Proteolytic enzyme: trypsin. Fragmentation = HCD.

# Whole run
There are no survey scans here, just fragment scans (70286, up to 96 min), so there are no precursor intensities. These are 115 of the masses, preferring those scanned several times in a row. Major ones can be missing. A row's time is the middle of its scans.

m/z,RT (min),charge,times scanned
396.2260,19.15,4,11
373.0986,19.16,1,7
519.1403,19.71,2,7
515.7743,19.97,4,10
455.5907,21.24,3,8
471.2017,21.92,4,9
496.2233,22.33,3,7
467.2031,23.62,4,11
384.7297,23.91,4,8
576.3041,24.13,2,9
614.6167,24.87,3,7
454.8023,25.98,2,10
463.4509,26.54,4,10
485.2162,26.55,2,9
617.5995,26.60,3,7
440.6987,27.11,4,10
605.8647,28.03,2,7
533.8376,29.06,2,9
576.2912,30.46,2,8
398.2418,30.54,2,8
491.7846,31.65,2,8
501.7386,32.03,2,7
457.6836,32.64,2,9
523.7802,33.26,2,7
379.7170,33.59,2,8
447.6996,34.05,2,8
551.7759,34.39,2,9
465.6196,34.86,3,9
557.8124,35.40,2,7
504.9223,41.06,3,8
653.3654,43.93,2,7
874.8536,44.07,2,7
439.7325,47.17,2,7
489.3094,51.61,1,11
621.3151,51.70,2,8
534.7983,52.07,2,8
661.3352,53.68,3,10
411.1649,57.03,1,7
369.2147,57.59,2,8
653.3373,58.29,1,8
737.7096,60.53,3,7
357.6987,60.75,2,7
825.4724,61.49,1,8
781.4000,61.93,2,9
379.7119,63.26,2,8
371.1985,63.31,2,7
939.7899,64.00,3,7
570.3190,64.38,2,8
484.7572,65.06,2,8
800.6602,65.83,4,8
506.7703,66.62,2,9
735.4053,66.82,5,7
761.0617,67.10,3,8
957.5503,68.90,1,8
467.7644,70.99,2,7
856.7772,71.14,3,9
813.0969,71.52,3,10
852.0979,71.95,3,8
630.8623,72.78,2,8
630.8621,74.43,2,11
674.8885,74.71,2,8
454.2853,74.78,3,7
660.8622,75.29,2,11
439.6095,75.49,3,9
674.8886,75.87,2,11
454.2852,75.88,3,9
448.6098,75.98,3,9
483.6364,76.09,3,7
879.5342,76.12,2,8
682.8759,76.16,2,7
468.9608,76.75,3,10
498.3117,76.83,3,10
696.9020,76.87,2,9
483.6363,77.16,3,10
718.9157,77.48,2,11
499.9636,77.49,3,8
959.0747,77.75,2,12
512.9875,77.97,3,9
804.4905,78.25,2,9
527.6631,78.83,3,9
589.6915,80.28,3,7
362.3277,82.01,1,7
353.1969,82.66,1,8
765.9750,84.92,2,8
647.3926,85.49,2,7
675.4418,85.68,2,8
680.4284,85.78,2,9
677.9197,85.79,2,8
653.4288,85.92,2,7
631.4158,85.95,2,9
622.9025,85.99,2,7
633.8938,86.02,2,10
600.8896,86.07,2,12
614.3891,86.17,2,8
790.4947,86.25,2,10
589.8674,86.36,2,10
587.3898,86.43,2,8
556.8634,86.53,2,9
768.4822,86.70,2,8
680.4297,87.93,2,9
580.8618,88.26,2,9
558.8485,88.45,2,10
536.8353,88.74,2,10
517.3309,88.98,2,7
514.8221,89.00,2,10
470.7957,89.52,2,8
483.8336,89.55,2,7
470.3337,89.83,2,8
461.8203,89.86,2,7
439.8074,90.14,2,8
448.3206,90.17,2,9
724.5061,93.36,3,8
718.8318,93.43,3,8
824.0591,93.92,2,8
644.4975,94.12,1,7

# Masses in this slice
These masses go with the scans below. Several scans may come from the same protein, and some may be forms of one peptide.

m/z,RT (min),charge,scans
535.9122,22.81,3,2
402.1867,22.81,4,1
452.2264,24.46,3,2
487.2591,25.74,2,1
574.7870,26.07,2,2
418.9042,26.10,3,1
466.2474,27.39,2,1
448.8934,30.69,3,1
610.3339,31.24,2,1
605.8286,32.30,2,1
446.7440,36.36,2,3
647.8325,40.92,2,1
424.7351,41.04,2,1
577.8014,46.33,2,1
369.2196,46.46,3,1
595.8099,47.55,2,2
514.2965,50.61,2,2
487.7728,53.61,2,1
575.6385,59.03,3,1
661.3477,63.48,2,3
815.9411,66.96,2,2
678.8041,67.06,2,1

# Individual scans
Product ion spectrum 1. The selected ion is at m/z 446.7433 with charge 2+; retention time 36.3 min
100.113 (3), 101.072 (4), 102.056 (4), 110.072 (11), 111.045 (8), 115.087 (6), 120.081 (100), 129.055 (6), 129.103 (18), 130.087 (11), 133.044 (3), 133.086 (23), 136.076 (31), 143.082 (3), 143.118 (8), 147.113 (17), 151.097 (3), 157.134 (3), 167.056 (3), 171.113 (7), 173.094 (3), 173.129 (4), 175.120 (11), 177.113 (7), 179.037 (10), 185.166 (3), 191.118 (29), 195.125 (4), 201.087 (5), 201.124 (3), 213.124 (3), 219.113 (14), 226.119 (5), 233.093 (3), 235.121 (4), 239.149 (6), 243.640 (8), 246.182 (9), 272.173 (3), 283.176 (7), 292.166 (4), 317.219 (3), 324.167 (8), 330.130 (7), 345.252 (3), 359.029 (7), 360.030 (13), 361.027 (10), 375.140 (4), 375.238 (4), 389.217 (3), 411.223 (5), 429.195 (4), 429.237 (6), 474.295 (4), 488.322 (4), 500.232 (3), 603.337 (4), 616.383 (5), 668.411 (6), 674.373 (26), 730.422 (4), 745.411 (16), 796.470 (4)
Top hit: FAAEEVVK (99%)
Peak labels: y1 147.11 | y2 246.18 | y3 345.25 | y4 474.30 | y5 603.34 | y6 674.37 | y7 745.41 | b2 219.11 | y1-H2O 129.10 | y1-NH3 130.09 | a2 191.12 | int AA-CO 115.09 | int AA 143.08 | int AE-CO 173.09 | int AE 201.09 | int AEE 330.13 | E immonium 102.06 | F immonium 120.08

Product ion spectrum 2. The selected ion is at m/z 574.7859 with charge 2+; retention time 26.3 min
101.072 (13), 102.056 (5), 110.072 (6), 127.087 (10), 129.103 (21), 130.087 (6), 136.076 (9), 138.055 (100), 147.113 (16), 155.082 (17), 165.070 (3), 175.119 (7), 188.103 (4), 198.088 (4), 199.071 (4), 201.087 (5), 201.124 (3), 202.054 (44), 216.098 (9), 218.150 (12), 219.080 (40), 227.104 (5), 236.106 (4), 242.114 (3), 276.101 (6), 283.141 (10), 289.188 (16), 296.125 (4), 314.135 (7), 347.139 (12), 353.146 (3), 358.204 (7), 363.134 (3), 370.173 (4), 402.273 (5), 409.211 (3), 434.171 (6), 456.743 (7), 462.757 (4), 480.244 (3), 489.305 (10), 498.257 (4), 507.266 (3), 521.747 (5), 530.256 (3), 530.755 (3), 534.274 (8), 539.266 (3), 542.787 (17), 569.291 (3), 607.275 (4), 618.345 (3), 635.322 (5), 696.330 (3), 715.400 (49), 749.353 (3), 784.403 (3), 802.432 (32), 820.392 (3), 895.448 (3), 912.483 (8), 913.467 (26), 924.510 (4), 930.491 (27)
Top hit: AM[+15.9949]QSPESIAAK (99%)
Peak labels: y1 147.11 | y2 218.15 | y3 289.19 | y4 402.27 | y5 489.31 | y6 618.35 | y7 715.40 | y7²⁺ 358.20 | y8 802.43 | y9 930.49 | y10²⁺ 539.27 | b2 219.08 | b3 347.14 | b4 434.17 | y1-H2O 129.10 | y1-NH3 130.09 | y2-NH3 201.12 | y9-H2O 912.48 | y9-NH3 913.47 | y9-H2O²⁺ 456.74 | y10-CH4SO²⁺ 507.27 | y10-NH3²⁺ 530.76 | b2-CH4SO 155.08 | b3-CH4SO 283.14 | b4-CH4SO 370.17 | precursor-CH4SO²⁺ 542.79 | int QS-CO 188.10 | int QS-H2O 198.09 | int QS 216.10 | int PE 227.10 | int M[+15.9949]Q 276.10 | int SPE-H2O 296.13 | int SPE 314.14 | int M[+15.9949]QS 363.13 | int PESIA 498.26 | int PESIAA 569.29 | Q immonium 101.07 | E immonium 102.06

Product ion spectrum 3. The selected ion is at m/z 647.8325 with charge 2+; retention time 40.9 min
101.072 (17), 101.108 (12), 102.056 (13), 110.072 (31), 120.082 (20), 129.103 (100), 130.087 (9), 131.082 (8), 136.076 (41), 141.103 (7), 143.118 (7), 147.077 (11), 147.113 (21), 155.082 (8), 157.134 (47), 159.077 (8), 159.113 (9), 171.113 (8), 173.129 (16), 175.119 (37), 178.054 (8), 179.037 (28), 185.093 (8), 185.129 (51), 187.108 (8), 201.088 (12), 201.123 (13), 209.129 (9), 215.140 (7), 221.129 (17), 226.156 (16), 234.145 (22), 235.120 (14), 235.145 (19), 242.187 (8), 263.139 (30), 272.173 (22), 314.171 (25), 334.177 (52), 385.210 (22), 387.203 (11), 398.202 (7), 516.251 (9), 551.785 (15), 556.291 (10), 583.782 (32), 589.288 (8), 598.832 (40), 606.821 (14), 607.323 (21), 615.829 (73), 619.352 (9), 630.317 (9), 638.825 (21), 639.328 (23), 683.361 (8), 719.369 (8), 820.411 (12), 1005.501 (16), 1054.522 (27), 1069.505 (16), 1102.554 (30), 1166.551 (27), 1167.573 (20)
Top hit: KPGDVDM[+15.9949]TIFR (99%)
Peak labels: y1 175.12 | y5 683.36 | y9 1069.51 | y10 1166.55 | y10²⁺ 583.78 | b2 226.16 | b4 398.20 | y9-CH4SO 1005.50 | y10-CH4SO 1102.55 | y10-CH4SO²⁺ 551.79 | b2-NH3 209.13 | a1 101.11 | precursor-CH4SO²⁺ 615.83 | precursor-H2O²⁺ 638.83 | F immonium 120.08 | precursor-H2O²⁺+i 639.33

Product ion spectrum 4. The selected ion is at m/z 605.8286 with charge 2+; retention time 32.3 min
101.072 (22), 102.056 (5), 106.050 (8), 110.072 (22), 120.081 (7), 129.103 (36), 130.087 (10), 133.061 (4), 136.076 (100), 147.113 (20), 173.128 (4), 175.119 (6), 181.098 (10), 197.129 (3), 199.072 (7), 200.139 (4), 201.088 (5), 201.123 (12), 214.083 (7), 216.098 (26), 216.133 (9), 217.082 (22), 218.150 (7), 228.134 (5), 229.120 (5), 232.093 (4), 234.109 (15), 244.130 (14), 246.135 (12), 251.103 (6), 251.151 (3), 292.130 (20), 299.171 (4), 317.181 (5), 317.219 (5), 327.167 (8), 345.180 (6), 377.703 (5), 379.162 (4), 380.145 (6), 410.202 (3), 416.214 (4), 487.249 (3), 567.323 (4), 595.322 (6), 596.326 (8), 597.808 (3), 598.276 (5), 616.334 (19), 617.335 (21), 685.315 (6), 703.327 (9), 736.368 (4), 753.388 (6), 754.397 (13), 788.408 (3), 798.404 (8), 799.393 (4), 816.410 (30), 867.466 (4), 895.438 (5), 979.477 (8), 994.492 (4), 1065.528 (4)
Top hit: GSSLLHPSDVAK (99%)
Peak labels: y1 147.11 | y2 218.15 | y3 317.22 | y6 616.33 | y7 753.39 | b3 232.09 | b4 345.18 | b6 595.32 | y1-H2O 129.10 | y1-NH3 130.09 | y2-H2O 200.14 | y2-NH3 201.12 | y7-NH3 736.37 | b3-H2O 214.08 | b4-H2O 327.17 | a4 317.18 | a6 567.32 | H immonium 110.07

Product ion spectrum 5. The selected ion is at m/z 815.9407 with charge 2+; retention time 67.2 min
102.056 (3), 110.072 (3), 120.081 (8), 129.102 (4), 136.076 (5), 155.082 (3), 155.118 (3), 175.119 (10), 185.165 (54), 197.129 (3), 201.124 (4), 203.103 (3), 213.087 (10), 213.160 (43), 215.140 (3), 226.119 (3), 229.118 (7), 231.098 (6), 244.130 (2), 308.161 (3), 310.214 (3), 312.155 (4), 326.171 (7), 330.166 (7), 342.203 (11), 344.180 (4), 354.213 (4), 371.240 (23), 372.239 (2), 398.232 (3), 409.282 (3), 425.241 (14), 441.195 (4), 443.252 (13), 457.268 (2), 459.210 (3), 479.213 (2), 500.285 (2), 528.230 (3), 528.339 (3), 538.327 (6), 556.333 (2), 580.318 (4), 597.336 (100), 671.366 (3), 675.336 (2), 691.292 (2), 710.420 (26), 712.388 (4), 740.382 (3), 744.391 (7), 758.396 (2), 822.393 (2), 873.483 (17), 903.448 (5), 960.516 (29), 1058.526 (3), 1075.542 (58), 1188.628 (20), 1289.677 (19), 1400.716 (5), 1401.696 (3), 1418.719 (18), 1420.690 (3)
Top hit: LVETLDSYIPEPVR (99%)
Peak labels: y1 175.12 | y3 371.24 | y4 500.29 | y5 597.34 | y6 710.42 | y7 873.48 | y8 960.52 | y9 1075.54 | y10 1188.63 | y11 1289.68 | y12 1418.72 | b2 213.16 | b3 342.20 | b4 443.25 | b5 556.33 | b6 671.37 | b7 758.40 | y3-NH3 354.21 | y9-NH3 1058.53 | y12-H2O 1400.72 | y12-NH3 1401.70 | b4-H2O 425.24 | b5-H2O 538.33 | b7-H2O 740.38 | b8-H2O 903.45 | a2 185.17 | a5 528.34 | int PV 197.13 | int VE-CO 201.12 | int ET-CO 203.10 | int ET-H2O 213.09 | int TL 215.14 | int VE 229.12 | int ET 231.10 | int EPV-H2O 308.16 | int VET-H2O 312.16 | int EPV 326.17 | int VET 330.17 | int ETL 344.18 | int ETLD 459.21 | int LDSY 479.21 | E immonium 102.06 | Y immonium 136.08

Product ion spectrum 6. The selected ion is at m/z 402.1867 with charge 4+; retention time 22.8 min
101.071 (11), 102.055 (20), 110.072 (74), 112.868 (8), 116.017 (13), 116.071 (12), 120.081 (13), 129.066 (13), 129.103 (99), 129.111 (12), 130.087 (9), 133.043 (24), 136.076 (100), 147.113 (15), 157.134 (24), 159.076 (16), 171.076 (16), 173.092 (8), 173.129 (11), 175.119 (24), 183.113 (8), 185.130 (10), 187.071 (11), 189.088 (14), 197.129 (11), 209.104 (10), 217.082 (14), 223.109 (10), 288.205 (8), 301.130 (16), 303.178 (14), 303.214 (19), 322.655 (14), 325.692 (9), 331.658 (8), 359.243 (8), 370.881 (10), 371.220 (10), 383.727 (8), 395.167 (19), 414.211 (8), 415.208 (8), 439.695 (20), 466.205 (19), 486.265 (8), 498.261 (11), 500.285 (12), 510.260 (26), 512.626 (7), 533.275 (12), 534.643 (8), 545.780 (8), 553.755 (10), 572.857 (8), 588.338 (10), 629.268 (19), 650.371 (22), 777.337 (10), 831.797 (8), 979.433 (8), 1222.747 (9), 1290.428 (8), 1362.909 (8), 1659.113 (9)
Top hit: HAEGAYVTDEDDKR (99%)
Peak labels: y1 175.12 | y2 303.21 | y4 533.28 | y5²⁺ 331.66 | y6 777.34 | y7²⁺ 439.70 | b2 209.10 | b4 395.17 | b5 466.21 | b6 629.27 | y5-H2O²⁺ 322.66 | E immonium 102.06 | H immonium 110.07 | Y immonium 136.08

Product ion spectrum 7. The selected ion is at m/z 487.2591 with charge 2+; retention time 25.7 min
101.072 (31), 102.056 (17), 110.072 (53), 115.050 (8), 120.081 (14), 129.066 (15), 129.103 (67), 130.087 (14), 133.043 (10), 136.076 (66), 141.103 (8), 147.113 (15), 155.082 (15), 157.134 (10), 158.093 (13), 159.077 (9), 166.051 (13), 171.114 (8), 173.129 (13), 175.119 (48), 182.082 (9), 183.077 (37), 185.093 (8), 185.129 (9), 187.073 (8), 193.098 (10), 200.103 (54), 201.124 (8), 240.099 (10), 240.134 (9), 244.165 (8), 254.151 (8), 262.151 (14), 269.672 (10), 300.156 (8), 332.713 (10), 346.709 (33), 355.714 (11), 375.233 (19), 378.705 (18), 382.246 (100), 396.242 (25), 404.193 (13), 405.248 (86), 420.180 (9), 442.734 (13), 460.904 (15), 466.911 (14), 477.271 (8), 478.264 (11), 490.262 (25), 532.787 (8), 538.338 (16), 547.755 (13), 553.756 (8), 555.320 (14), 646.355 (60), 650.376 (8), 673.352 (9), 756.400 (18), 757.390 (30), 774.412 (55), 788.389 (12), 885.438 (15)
Top hit: AQQGVDISR (99%)
Peak labels: y1 175.12 | y2 262.15 | y3 375.23 | y4 490.26 | y6 646.36 | y7 774.41 | b2 200.10 | y1-NH3 158.09 | y7-H2O 756.40 | y7-NH3 757.39 | y7-H2O²⁺ 378.71 | y8-NH3 885.44 | y8-H2O²⁺ 442.73 | b2-NH3 183.08 | Q immonium 101.07

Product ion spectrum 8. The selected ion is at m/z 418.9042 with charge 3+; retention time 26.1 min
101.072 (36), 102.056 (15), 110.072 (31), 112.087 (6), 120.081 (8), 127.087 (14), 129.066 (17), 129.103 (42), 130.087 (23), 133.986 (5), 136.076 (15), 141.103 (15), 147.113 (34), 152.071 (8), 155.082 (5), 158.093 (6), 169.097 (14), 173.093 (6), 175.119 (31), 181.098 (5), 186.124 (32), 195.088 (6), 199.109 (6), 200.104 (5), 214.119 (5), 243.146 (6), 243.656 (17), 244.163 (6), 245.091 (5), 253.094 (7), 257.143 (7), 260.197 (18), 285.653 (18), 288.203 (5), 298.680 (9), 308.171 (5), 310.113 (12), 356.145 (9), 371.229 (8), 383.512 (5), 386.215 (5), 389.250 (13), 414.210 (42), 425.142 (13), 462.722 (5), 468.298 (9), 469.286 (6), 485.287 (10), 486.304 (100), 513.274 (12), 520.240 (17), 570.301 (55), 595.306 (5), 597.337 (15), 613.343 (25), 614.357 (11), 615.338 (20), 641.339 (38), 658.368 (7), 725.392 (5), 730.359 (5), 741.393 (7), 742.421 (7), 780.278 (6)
Top hit: REQVGAQPTLR (99%)
Peak labels: y1 175.12 | y2 288.20 | y3 389.25 | y4 486.30 | y4²⁺ 243.66 | y5 614.36 | y7 742.42 | b3 414.21 | b4 513.27 | b4²⁺ 257.14 | b5 570.30 | b5²⁺ 285.65 | b6 641.34 | y1-NH3 158.09 | y3-H2O²⁺ 186.12 | y4-H2O 468.30 | y5-NH3 597.34 | y5-H2O²⁺ 298.68 | y7-NH3 725.39 | a3 386.22 | a4 485.29 | a6 613.34 | int GA 129.07 | int PT-H2O 181.10 | int PT 199.11 | int AQ 200.10 | Q immonium 101.07 | E immonium 102.06 | R-NH3 immonium 112.09

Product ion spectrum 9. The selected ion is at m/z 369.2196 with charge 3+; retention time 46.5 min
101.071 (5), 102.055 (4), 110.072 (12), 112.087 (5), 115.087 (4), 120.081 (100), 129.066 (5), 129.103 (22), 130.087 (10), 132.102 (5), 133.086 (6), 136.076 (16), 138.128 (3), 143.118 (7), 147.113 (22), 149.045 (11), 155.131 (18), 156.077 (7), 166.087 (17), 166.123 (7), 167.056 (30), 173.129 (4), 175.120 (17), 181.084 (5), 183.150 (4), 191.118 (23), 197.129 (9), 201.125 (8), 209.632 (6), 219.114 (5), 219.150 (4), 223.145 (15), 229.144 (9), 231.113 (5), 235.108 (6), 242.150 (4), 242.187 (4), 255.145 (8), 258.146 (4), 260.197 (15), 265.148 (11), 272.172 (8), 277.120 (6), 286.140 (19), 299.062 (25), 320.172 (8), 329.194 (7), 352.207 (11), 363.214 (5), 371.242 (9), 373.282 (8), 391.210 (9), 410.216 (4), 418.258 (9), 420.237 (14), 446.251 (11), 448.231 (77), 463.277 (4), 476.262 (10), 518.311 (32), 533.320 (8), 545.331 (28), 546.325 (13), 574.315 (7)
Top hit: RYAGIGDIIK (99%)
Peak labels: y1 147.11 | y2 260.20 | y3 373.28 | y5 545.33 | b2 320.17 | b3 391.21 | b4 448.23 | y1-H2O 129.10 | y1-NH3 130.09 | y2-H2O 242.19 | a4 420.24 | precursor-H2O³⁺ 363.21 | int AGI 242.15 | int IGD 286.14 | R-NH3 immonium 112.09 | Y immonium 136.08

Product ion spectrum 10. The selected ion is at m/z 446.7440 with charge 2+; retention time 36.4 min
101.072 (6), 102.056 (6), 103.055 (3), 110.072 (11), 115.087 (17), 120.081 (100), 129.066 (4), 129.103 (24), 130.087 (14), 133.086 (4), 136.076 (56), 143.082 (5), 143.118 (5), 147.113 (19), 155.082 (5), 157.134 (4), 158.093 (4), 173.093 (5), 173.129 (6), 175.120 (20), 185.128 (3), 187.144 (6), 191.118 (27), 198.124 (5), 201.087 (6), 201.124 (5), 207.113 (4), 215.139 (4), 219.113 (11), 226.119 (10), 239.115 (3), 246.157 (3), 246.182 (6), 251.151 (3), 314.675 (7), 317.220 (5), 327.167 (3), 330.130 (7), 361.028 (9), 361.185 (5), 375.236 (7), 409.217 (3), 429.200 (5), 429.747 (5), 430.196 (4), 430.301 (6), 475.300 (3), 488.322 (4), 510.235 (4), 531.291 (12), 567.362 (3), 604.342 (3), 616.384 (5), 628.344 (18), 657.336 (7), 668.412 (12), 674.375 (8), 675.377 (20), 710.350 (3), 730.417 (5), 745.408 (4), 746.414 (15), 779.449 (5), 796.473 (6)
The same precursor as scan 1 and at about the same time. Shared peaks include that scan's b2, y1, y2, y6 and y7.
Top hit: FAAEEVVK (55%)
Peak labels: y1 147.11 | y2 246.18 | y6 674.38 | y7 745.41 | b2 219.11 | y1-H2O 129.10 | y1-NH3 130.09 | a2 191.12 | int AEE 330.13 | int AEEV 429.20 | E immonium 102.06 | F immonium 120.08

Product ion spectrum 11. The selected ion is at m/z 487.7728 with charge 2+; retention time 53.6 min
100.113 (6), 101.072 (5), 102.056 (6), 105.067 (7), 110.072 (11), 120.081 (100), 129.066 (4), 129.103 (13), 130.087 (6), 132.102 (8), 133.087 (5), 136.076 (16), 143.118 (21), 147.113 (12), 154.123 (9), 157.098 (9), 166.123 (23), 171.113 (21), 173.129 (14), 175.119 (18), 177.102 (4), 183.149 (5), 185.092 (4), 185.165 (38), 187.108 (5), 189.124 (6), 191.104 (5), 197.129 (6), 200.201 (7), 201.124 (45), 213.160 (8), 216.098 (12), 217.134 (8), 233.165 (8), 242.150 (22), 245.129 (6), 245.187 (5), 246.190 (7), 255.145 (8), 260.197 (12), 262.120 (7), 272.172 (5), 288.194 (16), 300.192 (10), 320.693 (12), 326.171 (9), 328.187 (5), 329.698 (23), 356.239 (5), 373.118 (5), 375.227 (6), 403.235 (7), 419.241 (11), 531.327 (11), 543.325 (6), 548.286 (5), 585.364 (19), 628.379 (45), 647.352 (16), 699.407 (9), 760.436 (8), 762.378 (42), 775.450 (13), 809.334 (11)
Top hit: VIDVEFPR (99%)
Peak labels: y1 175.12 | y2 272.17 | y3 419.24 | y4 548.29 | y5 647.35 | y6 762.38 | b2 213.16 | b3 328.19 | y2-NH3 255.15 | a2 185.17 | a3 300.19 | E immonium 102.06 | F immonium 120.08

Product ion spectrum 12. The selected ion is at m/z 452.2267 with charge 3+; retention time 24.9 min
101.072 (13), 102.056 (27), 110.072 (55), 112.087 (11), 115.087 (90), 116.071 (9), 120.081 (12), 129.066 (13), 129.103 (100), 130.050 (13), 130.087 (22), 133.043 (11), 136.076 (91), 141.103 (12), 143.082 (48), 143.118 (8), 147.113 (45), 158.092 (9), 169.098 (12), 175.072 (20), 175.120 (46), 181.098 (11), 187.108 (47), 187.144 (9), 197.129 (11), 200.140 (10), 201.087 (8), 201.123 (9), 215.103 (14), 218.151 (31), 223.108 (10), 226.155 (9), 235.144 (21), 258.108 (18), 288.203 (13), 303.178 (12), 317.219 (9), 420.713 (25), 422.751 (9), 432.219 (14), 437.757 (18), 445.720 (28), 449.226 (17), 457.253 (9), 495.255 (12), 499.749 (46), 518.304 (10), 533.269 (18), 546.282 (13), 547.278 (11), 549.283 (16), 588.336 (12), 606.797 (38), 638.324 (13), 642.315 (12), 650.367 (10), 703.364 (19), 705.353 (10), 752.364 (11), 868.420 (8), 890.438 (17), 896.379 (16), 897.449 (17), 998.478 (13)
Top hit: AADVTGHDAAEVAK (99%)
Peak labels: y1 147.11 | y2 218.15 | y3 317.22 | y6 588.34 | y7 703.36 | y8²⁺ 420.71 | y9 897.45 | y9²⁺ 449.23 | y10 998.48 | y10²⁺ 499.75 | y11²⁺ 549.28 | y12²⁺ 606.80 | y13²⁺ 642.32 | b2 143.08 | b3 258.11 | y1-H2O 129.10 | y1-NH3 130.09 | y2-H2O 200.14 | y2-NH3 201.12 | a2 115.09 | int DV-CO 187.11 | int AE 201.09 | int DV 215.10 | E immonium 102.06 | H immonium 110.07

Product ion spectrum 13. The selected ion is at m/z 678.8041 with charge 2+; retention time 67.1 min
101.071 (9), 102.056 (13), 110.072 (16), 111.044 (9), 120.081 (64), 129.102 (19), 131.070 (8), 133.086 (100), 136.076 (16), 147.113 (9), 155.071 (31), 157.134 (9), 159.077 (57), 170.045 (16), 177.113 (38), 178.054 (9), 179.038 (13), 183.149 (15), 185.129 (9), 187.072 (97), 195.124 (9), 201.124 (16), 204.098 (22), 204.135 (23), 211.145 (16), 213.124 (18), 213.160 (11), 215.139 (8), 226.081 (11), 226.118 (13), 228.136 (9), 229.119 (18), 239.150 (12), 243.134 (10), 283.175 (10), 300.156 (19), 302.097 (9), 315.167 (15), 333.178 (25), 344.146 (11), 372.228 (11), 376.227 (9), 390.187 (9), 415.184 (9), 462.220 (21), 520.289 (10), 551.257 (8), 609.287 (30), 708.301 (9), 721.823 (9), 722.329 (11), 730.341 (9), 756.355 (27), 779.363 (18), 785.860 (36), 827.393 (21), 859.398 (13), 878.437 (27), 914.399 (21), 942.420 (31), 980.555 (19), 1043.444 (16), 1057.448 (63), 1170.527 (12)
Top hit: DALDDAFFEEGK (99%)
Peak labels: y1 147.11 | y2 204.14 | y3 333.18 | y4 462.22 | y5 609.29 | y6 756.36 | y7 827.39 | y8 942.42 | y9 1057.45 | y10 1170.53 | b2 187.07 | b3 300.16 | b4 415.18 | y1-H2O 129.10 | y3-H2O 315.17 | a2 159.08 | int AL-CO 157.13 | int AL 185.13 | int LD-CO 201.12 | int LD 229.12 | int DDA 302.10 | int LDD 344.15 | E immonium 102.06 | F immonium 120.08

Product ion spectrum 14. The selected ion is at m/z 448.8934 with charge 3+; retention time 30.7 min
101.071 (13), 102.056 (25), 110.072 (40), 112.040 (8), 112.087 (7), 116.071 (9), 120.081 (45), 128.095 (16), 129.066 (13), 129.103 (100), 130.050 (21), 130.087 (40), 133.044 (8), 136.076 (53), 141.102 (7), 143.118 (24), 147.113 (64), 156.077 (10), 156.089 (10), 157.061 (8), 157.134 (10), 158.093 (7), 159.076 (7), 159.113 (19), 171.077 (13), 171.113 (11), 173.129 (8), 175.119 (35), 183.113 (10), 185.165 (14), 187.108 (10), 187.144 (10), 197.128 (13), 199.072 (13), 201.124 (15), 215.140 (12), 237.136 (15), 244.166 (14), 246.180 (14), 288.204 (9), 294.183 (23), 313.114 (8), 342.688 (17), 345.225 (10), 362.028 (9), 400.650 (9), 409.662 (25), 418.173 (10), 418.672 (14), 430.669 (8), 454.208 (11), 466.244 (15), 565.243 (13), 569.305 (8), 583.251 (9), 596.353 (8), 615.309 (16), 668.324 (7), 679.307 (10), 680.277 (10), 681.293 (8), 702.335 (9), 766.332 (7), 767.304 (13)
Top hit: VHTQLSDEM[+15.9949]IR (90%)
Peak labels: y1 175.12 | y2 288.20 | y5 679.31 | y6 766.33 | b2 237.14 | b4 466.24 | y1-NH3 158.09 | y5-CH4SO 615.31 | Q immonium 101.07 | E immonium 102.06 | H immonium 110.07 | R-NH3 immonium 112.09

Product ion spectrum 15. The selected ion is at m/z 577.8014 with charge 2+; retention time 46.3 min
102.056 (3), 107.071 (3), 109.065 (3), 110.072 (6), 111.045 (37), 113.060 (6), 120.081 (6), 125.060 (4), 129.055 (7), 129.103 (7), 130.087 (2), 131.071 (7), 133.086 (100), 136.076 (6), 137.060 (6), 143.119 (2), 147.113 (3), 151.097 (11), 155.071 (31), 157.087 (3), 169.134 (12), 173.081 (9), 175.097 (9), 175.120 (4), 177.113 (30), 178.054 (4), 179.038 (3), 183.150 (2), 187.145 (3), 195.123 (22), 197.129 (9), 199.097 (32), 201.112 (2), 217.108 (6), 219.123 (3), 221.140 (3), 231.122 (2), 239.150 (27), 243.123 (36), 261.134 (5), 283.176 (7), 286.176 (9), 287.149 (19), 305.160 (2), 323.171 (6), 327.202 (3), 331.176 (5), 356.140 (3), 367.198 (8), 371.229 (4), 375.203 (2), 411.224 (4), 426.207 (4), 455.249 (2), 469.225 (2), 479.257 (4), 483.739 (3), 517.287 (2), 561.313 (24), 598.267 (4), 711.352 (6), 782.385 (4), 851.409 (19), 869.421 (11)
Top hit: M[+15.9949]AHIELASPVA (90%)
Peak labels: y3 286.18 | b3 356.14 | b4 469.23 | b5 598.27 | b6 711.35 | b7 782.39 | b8 869.42 | b9²⁺ 483.74 | b8-H2O 851.41 | b8-H2O²⁺ 426.21 | E immonium 102.06 | H immonium 110.07

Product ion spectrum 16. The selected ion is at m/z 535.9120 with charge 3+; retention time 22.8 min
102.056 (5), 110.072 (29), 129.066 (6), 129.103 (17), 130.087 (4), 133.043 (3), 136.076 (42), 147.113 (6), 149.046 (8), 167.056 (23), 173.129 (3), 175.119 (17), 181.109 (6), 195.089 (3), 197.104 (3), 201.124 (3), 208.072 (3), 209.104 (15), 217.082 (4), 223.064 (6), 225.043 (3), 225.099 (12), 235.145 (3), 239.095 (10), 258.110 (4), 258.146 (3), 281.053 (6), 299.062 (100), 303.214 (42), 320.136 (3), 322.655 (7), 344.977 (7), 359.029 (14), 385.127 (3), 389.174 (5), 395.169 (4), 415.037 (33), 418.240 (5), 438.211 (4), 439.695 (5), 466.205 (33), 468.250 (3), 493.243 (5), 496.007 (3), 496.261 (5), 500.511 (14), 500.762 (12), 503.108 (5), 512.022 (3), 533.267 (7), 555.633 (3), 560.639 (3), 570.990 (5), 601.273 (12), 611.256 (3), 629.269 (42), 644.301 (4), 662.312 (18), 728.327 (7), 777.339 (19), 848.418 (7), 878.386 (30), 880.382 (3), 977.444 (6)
Same neutral mass as scan 6, at another charge and at about the same time. Recurring here: that scan's b4, b5, b6, y1, y2, y4, y6 and y7²⁺.
Top hit: HAEGAYVTDEDDKR (99%)
Peak labels: y1 175.12 | y2 303.21 | y3 418.24 | y4 533.27 | y5 662.31 | y6 777.34 | y6²⁺ 389.17 | y7 878.39 | y7²⁺ 439.70 | y8 977.44 | b2 209.10 | b4 395.17 | b5 466.21 | b6 629.27 | y5-H2O 644.30 | y5-H2O²⁺ 322.66 | b3-H2O 320.14 | b6-H2O 611.26 | a2 181.11 | a5 438.21 | a6 601.27 | int GA 129.07 | int VT-CO 173.13 | int VT 201.12 | int TD 217.08 | int AEG 258.11 | E immonium 102.06 | H immonium 110.07 | Y immonium 136.08

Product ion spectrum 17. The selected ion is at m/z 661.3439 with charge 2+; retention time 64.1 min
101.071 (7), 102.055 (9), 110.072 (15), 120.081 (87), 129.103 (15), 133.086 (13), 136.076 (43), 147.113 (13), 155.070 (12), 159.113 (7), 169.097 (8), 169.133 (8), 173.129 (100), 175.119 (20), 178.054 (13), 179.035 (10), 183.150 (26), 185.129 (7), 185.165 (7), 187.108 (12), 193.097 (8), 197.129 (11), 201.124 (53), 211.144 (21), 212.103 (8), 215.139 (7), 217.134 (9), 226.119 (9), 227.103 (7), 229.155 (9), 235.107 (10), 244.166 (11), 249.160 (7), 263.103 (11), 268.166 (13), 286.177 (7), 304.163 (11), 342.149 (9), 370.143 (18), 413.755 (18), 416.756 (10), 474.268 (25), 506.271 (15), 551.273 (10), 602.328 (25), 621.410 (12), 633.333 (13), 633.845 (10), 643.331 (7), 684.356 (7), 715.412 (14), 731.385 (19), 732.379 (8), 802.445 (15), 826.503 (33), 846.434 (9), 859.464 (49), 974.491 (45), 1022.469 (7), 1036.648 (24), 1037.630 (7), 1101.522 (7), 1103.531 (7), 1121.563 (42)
Top hit: SLFDGSLQGIER (99%)
Peak labels: y1 175.12 | y2 304.16 | y4 474.27 | y5 602.33 | y6 715.41 | y7 802.45 | y8 859.46 | y9 974.49 | y10 1121.56 | b2 201.12 | a2 173.13 | int FD-CO 235.11 | int FD 263.10 | Q immonium 101.07 | E immonium 102.06 | F immonium 120.08

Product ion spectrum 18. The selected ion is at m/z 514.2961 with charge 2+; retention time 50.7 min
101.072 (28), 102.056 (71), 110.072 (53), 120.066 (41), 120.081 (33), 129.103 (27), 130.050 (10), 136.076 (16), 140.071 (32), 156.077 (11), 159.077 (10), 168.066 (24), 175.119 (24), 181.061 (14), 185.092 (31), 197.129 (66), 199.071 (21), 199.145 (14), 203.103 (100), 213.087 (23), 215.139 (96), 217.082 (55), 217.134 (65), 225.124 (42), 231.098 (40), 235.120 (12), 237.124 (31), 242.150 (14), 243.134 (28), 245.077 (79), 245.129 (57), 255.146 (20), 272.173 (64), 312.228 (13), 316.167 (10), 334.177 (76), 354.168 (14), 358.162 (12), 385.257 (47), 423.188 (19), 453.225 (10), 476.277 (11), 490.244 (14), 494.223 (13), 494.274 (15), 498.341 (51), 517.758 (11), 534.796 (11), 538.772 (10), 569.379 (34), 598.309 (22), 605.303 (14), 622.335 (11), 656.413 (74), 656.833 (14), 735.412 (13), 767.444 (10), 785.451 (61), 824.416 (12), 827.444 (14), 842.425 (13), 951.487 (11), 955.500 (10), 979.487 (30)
Top hit: ELESALLPR (99%)
Peak labels: y1 175.12 | y2 272.17 | y3 385.26 | y4 498.34 | y5 569.38 | y6 656.41 | y7 785.45 | b2 243.13 | y2-NH3 255.15 | y7-H2O 767.44 | b2-H2O 225.12 | b3-H2O 354.17 | a1 102.06 | a2 215.14

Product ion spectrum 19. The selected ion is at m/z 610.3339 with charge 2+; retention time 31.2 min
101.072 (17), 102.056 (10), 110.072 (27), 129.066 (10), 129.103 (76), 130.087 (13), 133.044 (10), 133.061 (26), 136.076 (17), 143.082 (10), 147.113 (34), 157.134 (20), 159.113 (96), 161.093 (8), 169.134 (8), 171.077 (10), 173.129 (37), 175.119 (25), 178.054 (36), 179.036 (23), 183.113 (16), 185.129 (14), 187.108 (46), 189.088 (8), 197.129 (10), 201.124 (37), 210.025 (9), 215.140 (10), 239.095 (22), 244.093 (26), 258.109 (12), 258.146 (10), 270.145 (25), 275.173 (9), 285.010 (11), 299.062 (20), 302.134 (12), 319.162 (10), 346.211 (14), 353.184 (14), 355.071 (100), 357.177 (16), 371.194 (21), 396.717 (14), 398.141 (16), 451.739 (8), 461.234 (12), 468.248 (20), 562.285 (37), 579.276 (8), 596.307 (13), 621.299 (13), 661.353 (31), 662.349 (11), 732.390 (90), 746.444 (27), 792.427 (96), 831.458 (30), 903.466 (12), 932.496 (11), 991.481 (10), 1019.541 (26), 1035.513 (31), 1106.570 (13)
Top hit: LSSTVAVTDAQK (99%)
Peak labels: y1 147.11 | y2 275.17 | y3 346.21 | y4 461.23 | y5 562.29 | y6 661.35 | y7 732.39 | y8 831.46 | y10 1019.54 | y11 1106.57 | b2 201.12 | y1-H2O 129.10 | y1-NH3 130.09 | y2-NH3 258.15 | b2-H2O 183.11 | b3-H2O 270.15 | b4-H2O 371.19 | a2 173.13 | Q immonium 101.07

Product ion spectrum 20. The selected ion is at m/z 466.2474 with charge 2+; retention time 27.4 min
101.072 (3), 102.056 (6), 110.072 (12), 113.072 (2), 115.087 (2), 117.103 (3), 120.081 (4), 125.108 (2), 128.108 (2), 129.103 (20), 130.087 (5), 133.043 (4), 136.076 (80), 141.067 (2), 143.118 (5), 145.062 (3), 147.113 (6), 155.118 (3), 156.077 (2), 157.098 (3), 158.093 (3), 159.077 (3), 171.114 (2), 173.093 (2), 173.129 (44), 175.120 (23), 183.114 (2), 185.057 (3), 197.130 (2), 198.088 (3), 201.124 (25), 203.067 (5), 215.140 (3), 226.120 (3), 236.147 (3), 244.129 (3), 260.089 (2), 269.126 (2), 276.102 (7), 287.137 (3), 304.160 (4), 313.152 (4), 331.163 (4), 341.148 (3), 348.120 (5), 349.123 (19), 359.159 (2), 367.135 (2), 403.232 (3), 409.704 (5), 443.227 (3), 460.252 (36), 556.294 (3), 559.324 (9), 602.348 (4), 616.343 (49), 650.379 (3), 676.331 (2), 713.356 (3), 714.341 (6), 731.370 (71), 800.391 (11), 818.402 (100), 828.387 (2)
Top hit: ISN[+0.9840]GVGVER (99%)
Peak labels: y1 175.12 | y2 304.16 | y3 403.23 | y4 460.25 | y5 559.32 | y6 616.34 | y7 731.37 | y8 818.40 | y8²⁺ 409.70 | b2 201.12 | y1-NH3 158.09 | y2-NH3 287.14 | y4-NH3 443.23 | y7-H2O 713.36 | y7-NH3 714.34 | y8-H2O 800.39 | b2-H2O 183.11 | a2 173.13 | int GV-CO 129.10 | int GV 157.10 | int SN[+0.9840]-H2O 185.06 | int SN[+0.9840] 203.07 | int SN[+0.9840]G 260.09 | int SN[+0.9840]GV 359.16 | E immonium 102.06

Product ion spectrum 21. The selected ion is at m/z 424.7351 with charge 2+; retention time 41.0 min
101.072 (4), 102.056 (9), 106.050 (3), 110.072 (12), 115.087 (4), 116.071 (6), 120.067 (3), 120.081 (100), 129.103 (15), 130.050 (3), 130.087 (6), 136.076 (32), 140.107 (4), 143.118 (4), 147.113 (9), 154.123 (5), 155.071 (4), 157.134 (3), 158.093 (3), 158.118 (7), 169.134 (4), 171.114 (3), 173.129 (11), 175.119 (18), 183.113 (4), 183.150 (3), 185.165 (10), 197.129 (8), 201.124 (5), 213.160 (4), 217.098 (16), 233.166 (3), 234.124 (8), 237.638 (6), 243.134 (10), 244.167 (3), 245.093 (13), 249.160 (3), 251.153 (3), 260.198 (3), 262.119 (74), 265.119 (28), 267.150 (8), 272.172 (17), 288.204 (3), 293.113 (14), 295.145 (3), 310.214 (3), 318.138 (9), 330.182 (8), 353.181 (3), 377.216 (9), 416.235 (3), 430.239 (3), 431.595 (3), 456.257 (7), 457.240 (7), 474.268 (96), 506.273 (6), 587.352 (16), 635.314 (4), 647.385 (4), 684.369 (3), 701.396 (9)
Top hit: FNIPTTR (99%)
Peak labels: y1 175.12 | y3 377.22 | y4 474.27 | y4²⁺ 237.64 | y5 587.35 | y6 701.40 | b2 262.12 | y1-NH3 158.09 | y4-H2O 456.26 | y4-NH3 457.24 | y6-NH3 684.37 | b2-NH3 245.09 | a2 234.12 | F immonium 120.08

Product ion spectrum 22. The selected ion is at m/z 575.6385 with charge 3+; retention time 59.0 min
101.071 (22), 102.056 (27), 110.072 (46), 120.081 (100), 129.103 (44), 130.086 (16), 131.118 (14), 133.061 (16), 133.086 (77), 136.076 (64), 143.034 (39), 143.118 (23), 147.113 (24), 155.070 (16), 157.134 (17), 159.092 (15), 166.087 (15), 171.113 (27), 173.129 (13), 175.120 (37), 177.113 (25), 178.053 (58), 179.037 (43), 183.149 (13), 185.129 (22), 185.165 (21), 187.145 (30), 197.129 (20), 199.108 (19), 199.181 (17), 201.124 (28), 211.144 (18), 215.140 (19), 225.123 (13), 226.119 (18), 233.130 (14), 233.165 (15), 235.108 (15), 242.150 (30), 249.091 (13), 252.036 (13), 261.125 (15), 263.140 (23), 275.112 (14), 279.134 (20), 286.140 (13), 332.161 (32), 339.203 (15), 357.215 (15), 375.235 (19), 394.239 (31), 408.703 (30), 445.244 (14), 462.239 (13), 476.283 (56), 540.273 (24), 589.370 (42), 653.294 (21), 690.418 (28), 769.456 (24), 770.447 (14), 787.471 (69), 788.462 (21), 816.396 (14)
Top hit: IQYTM[+15.9949]IGDPTLTISR (99%)
Peak labels: y1 175.12 | y3 375.24 | y4 476.28 | y5 589.37 | y6 690.42 | y7 787.47 | y7²⁺ 394.24 | b2 242.15 | b5 653.29 | y7-H2O 769.46 | y7-NH3 770.45 | b2-NH3 225.12 | int IGD 286.14 | Q immonium 101.07 | Y immonium 136.08

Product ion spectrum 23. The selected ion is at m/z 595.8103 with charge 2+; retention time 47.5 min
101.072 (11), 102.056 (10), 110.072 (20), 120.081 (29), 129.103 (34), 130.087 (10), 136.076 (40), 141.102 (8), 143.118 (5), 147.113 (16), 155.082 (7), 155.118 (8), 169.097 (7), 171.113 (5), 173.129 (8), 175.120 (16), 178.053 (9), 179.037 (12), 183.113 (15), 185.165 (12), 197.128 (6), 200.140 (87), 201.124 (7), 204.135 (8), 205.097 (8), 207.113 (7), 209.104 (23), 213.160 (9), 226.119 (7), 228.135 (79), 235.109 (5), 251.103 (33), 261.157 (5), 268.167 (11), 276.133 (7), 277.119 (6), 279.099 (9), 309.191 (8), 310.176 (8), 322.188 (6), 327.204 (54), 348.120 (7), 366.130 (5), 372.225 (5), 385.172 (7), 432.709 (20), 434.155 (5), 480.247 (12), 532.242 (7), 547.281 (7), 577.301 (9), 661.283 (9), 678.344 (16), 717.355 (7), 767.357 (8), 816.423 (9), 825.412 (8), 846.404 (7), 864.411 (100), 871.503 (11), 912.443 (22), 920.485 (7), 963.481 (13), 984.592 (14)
Top hit: NLVPGTEFEGK (99%)
Peak labels: y1 147.11 | y2 204.14 | y4 480.25 | y7 767.36 | y8 864.41 | y8²⁺ 432.71 | y9 963.48 | b2 228.14 | b3 327.20 | y1-H2O 129.10 | y1-NH3 130.09 | y8-H2O 846.40 | b3-H2O 309.19 | b3-NH3 310.18 | a2 200.14 | int PG 155.08 | int LV-CO 185.17 | int VP 197.13 | int LV 213.16 | int EF 277.12 | int PGTE 385.17 | int PGTEF 532.24 | int PGTEFE 661.28 | E immonium 102.06 | F immonium 120.08

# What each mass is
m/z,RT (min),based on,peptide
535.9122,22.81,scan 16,HAEGAYVTDEDDKR
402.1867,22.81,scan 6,HAEGAYVTDEDDKR
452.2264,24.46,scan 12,AADVTGHDAAEVAK
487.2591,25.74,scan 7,AQQGVDISR
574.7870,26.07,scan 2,AM[+15.9949]QSPESIAAK
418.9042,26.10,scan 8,REQVGAQPTLR
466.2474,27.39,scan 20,ISN[+0.9840]GVGVER
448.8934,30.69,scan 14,VHTQLSDEM[+15.9949]IR
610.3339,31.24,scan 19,LSSTVAVTDAQK
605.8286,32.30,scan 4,GSSLLHPSDVAK
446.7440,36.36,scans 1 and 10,FAAEEVVK
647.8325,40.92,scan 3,KPGDVDM[+15.9949]TIFR
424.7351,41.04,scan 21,FNIPTTR
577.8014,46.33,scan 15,M[+15.9949]AHIELASPVA
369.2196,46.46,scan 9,RYAGIGDIIK
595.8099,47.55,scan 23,NLVPGTEFEGK
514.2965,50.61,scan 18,ELESALLPR
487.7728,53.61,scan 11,VIDVEFPR
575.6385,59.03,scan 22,IQYTM[+15.9949]IGDPTLTISR
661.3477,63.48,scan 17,SLFDGSLQGIER
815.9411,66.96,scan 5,LVETLDSYIPEPVR
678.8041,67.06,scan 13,DALDDAFFEEGK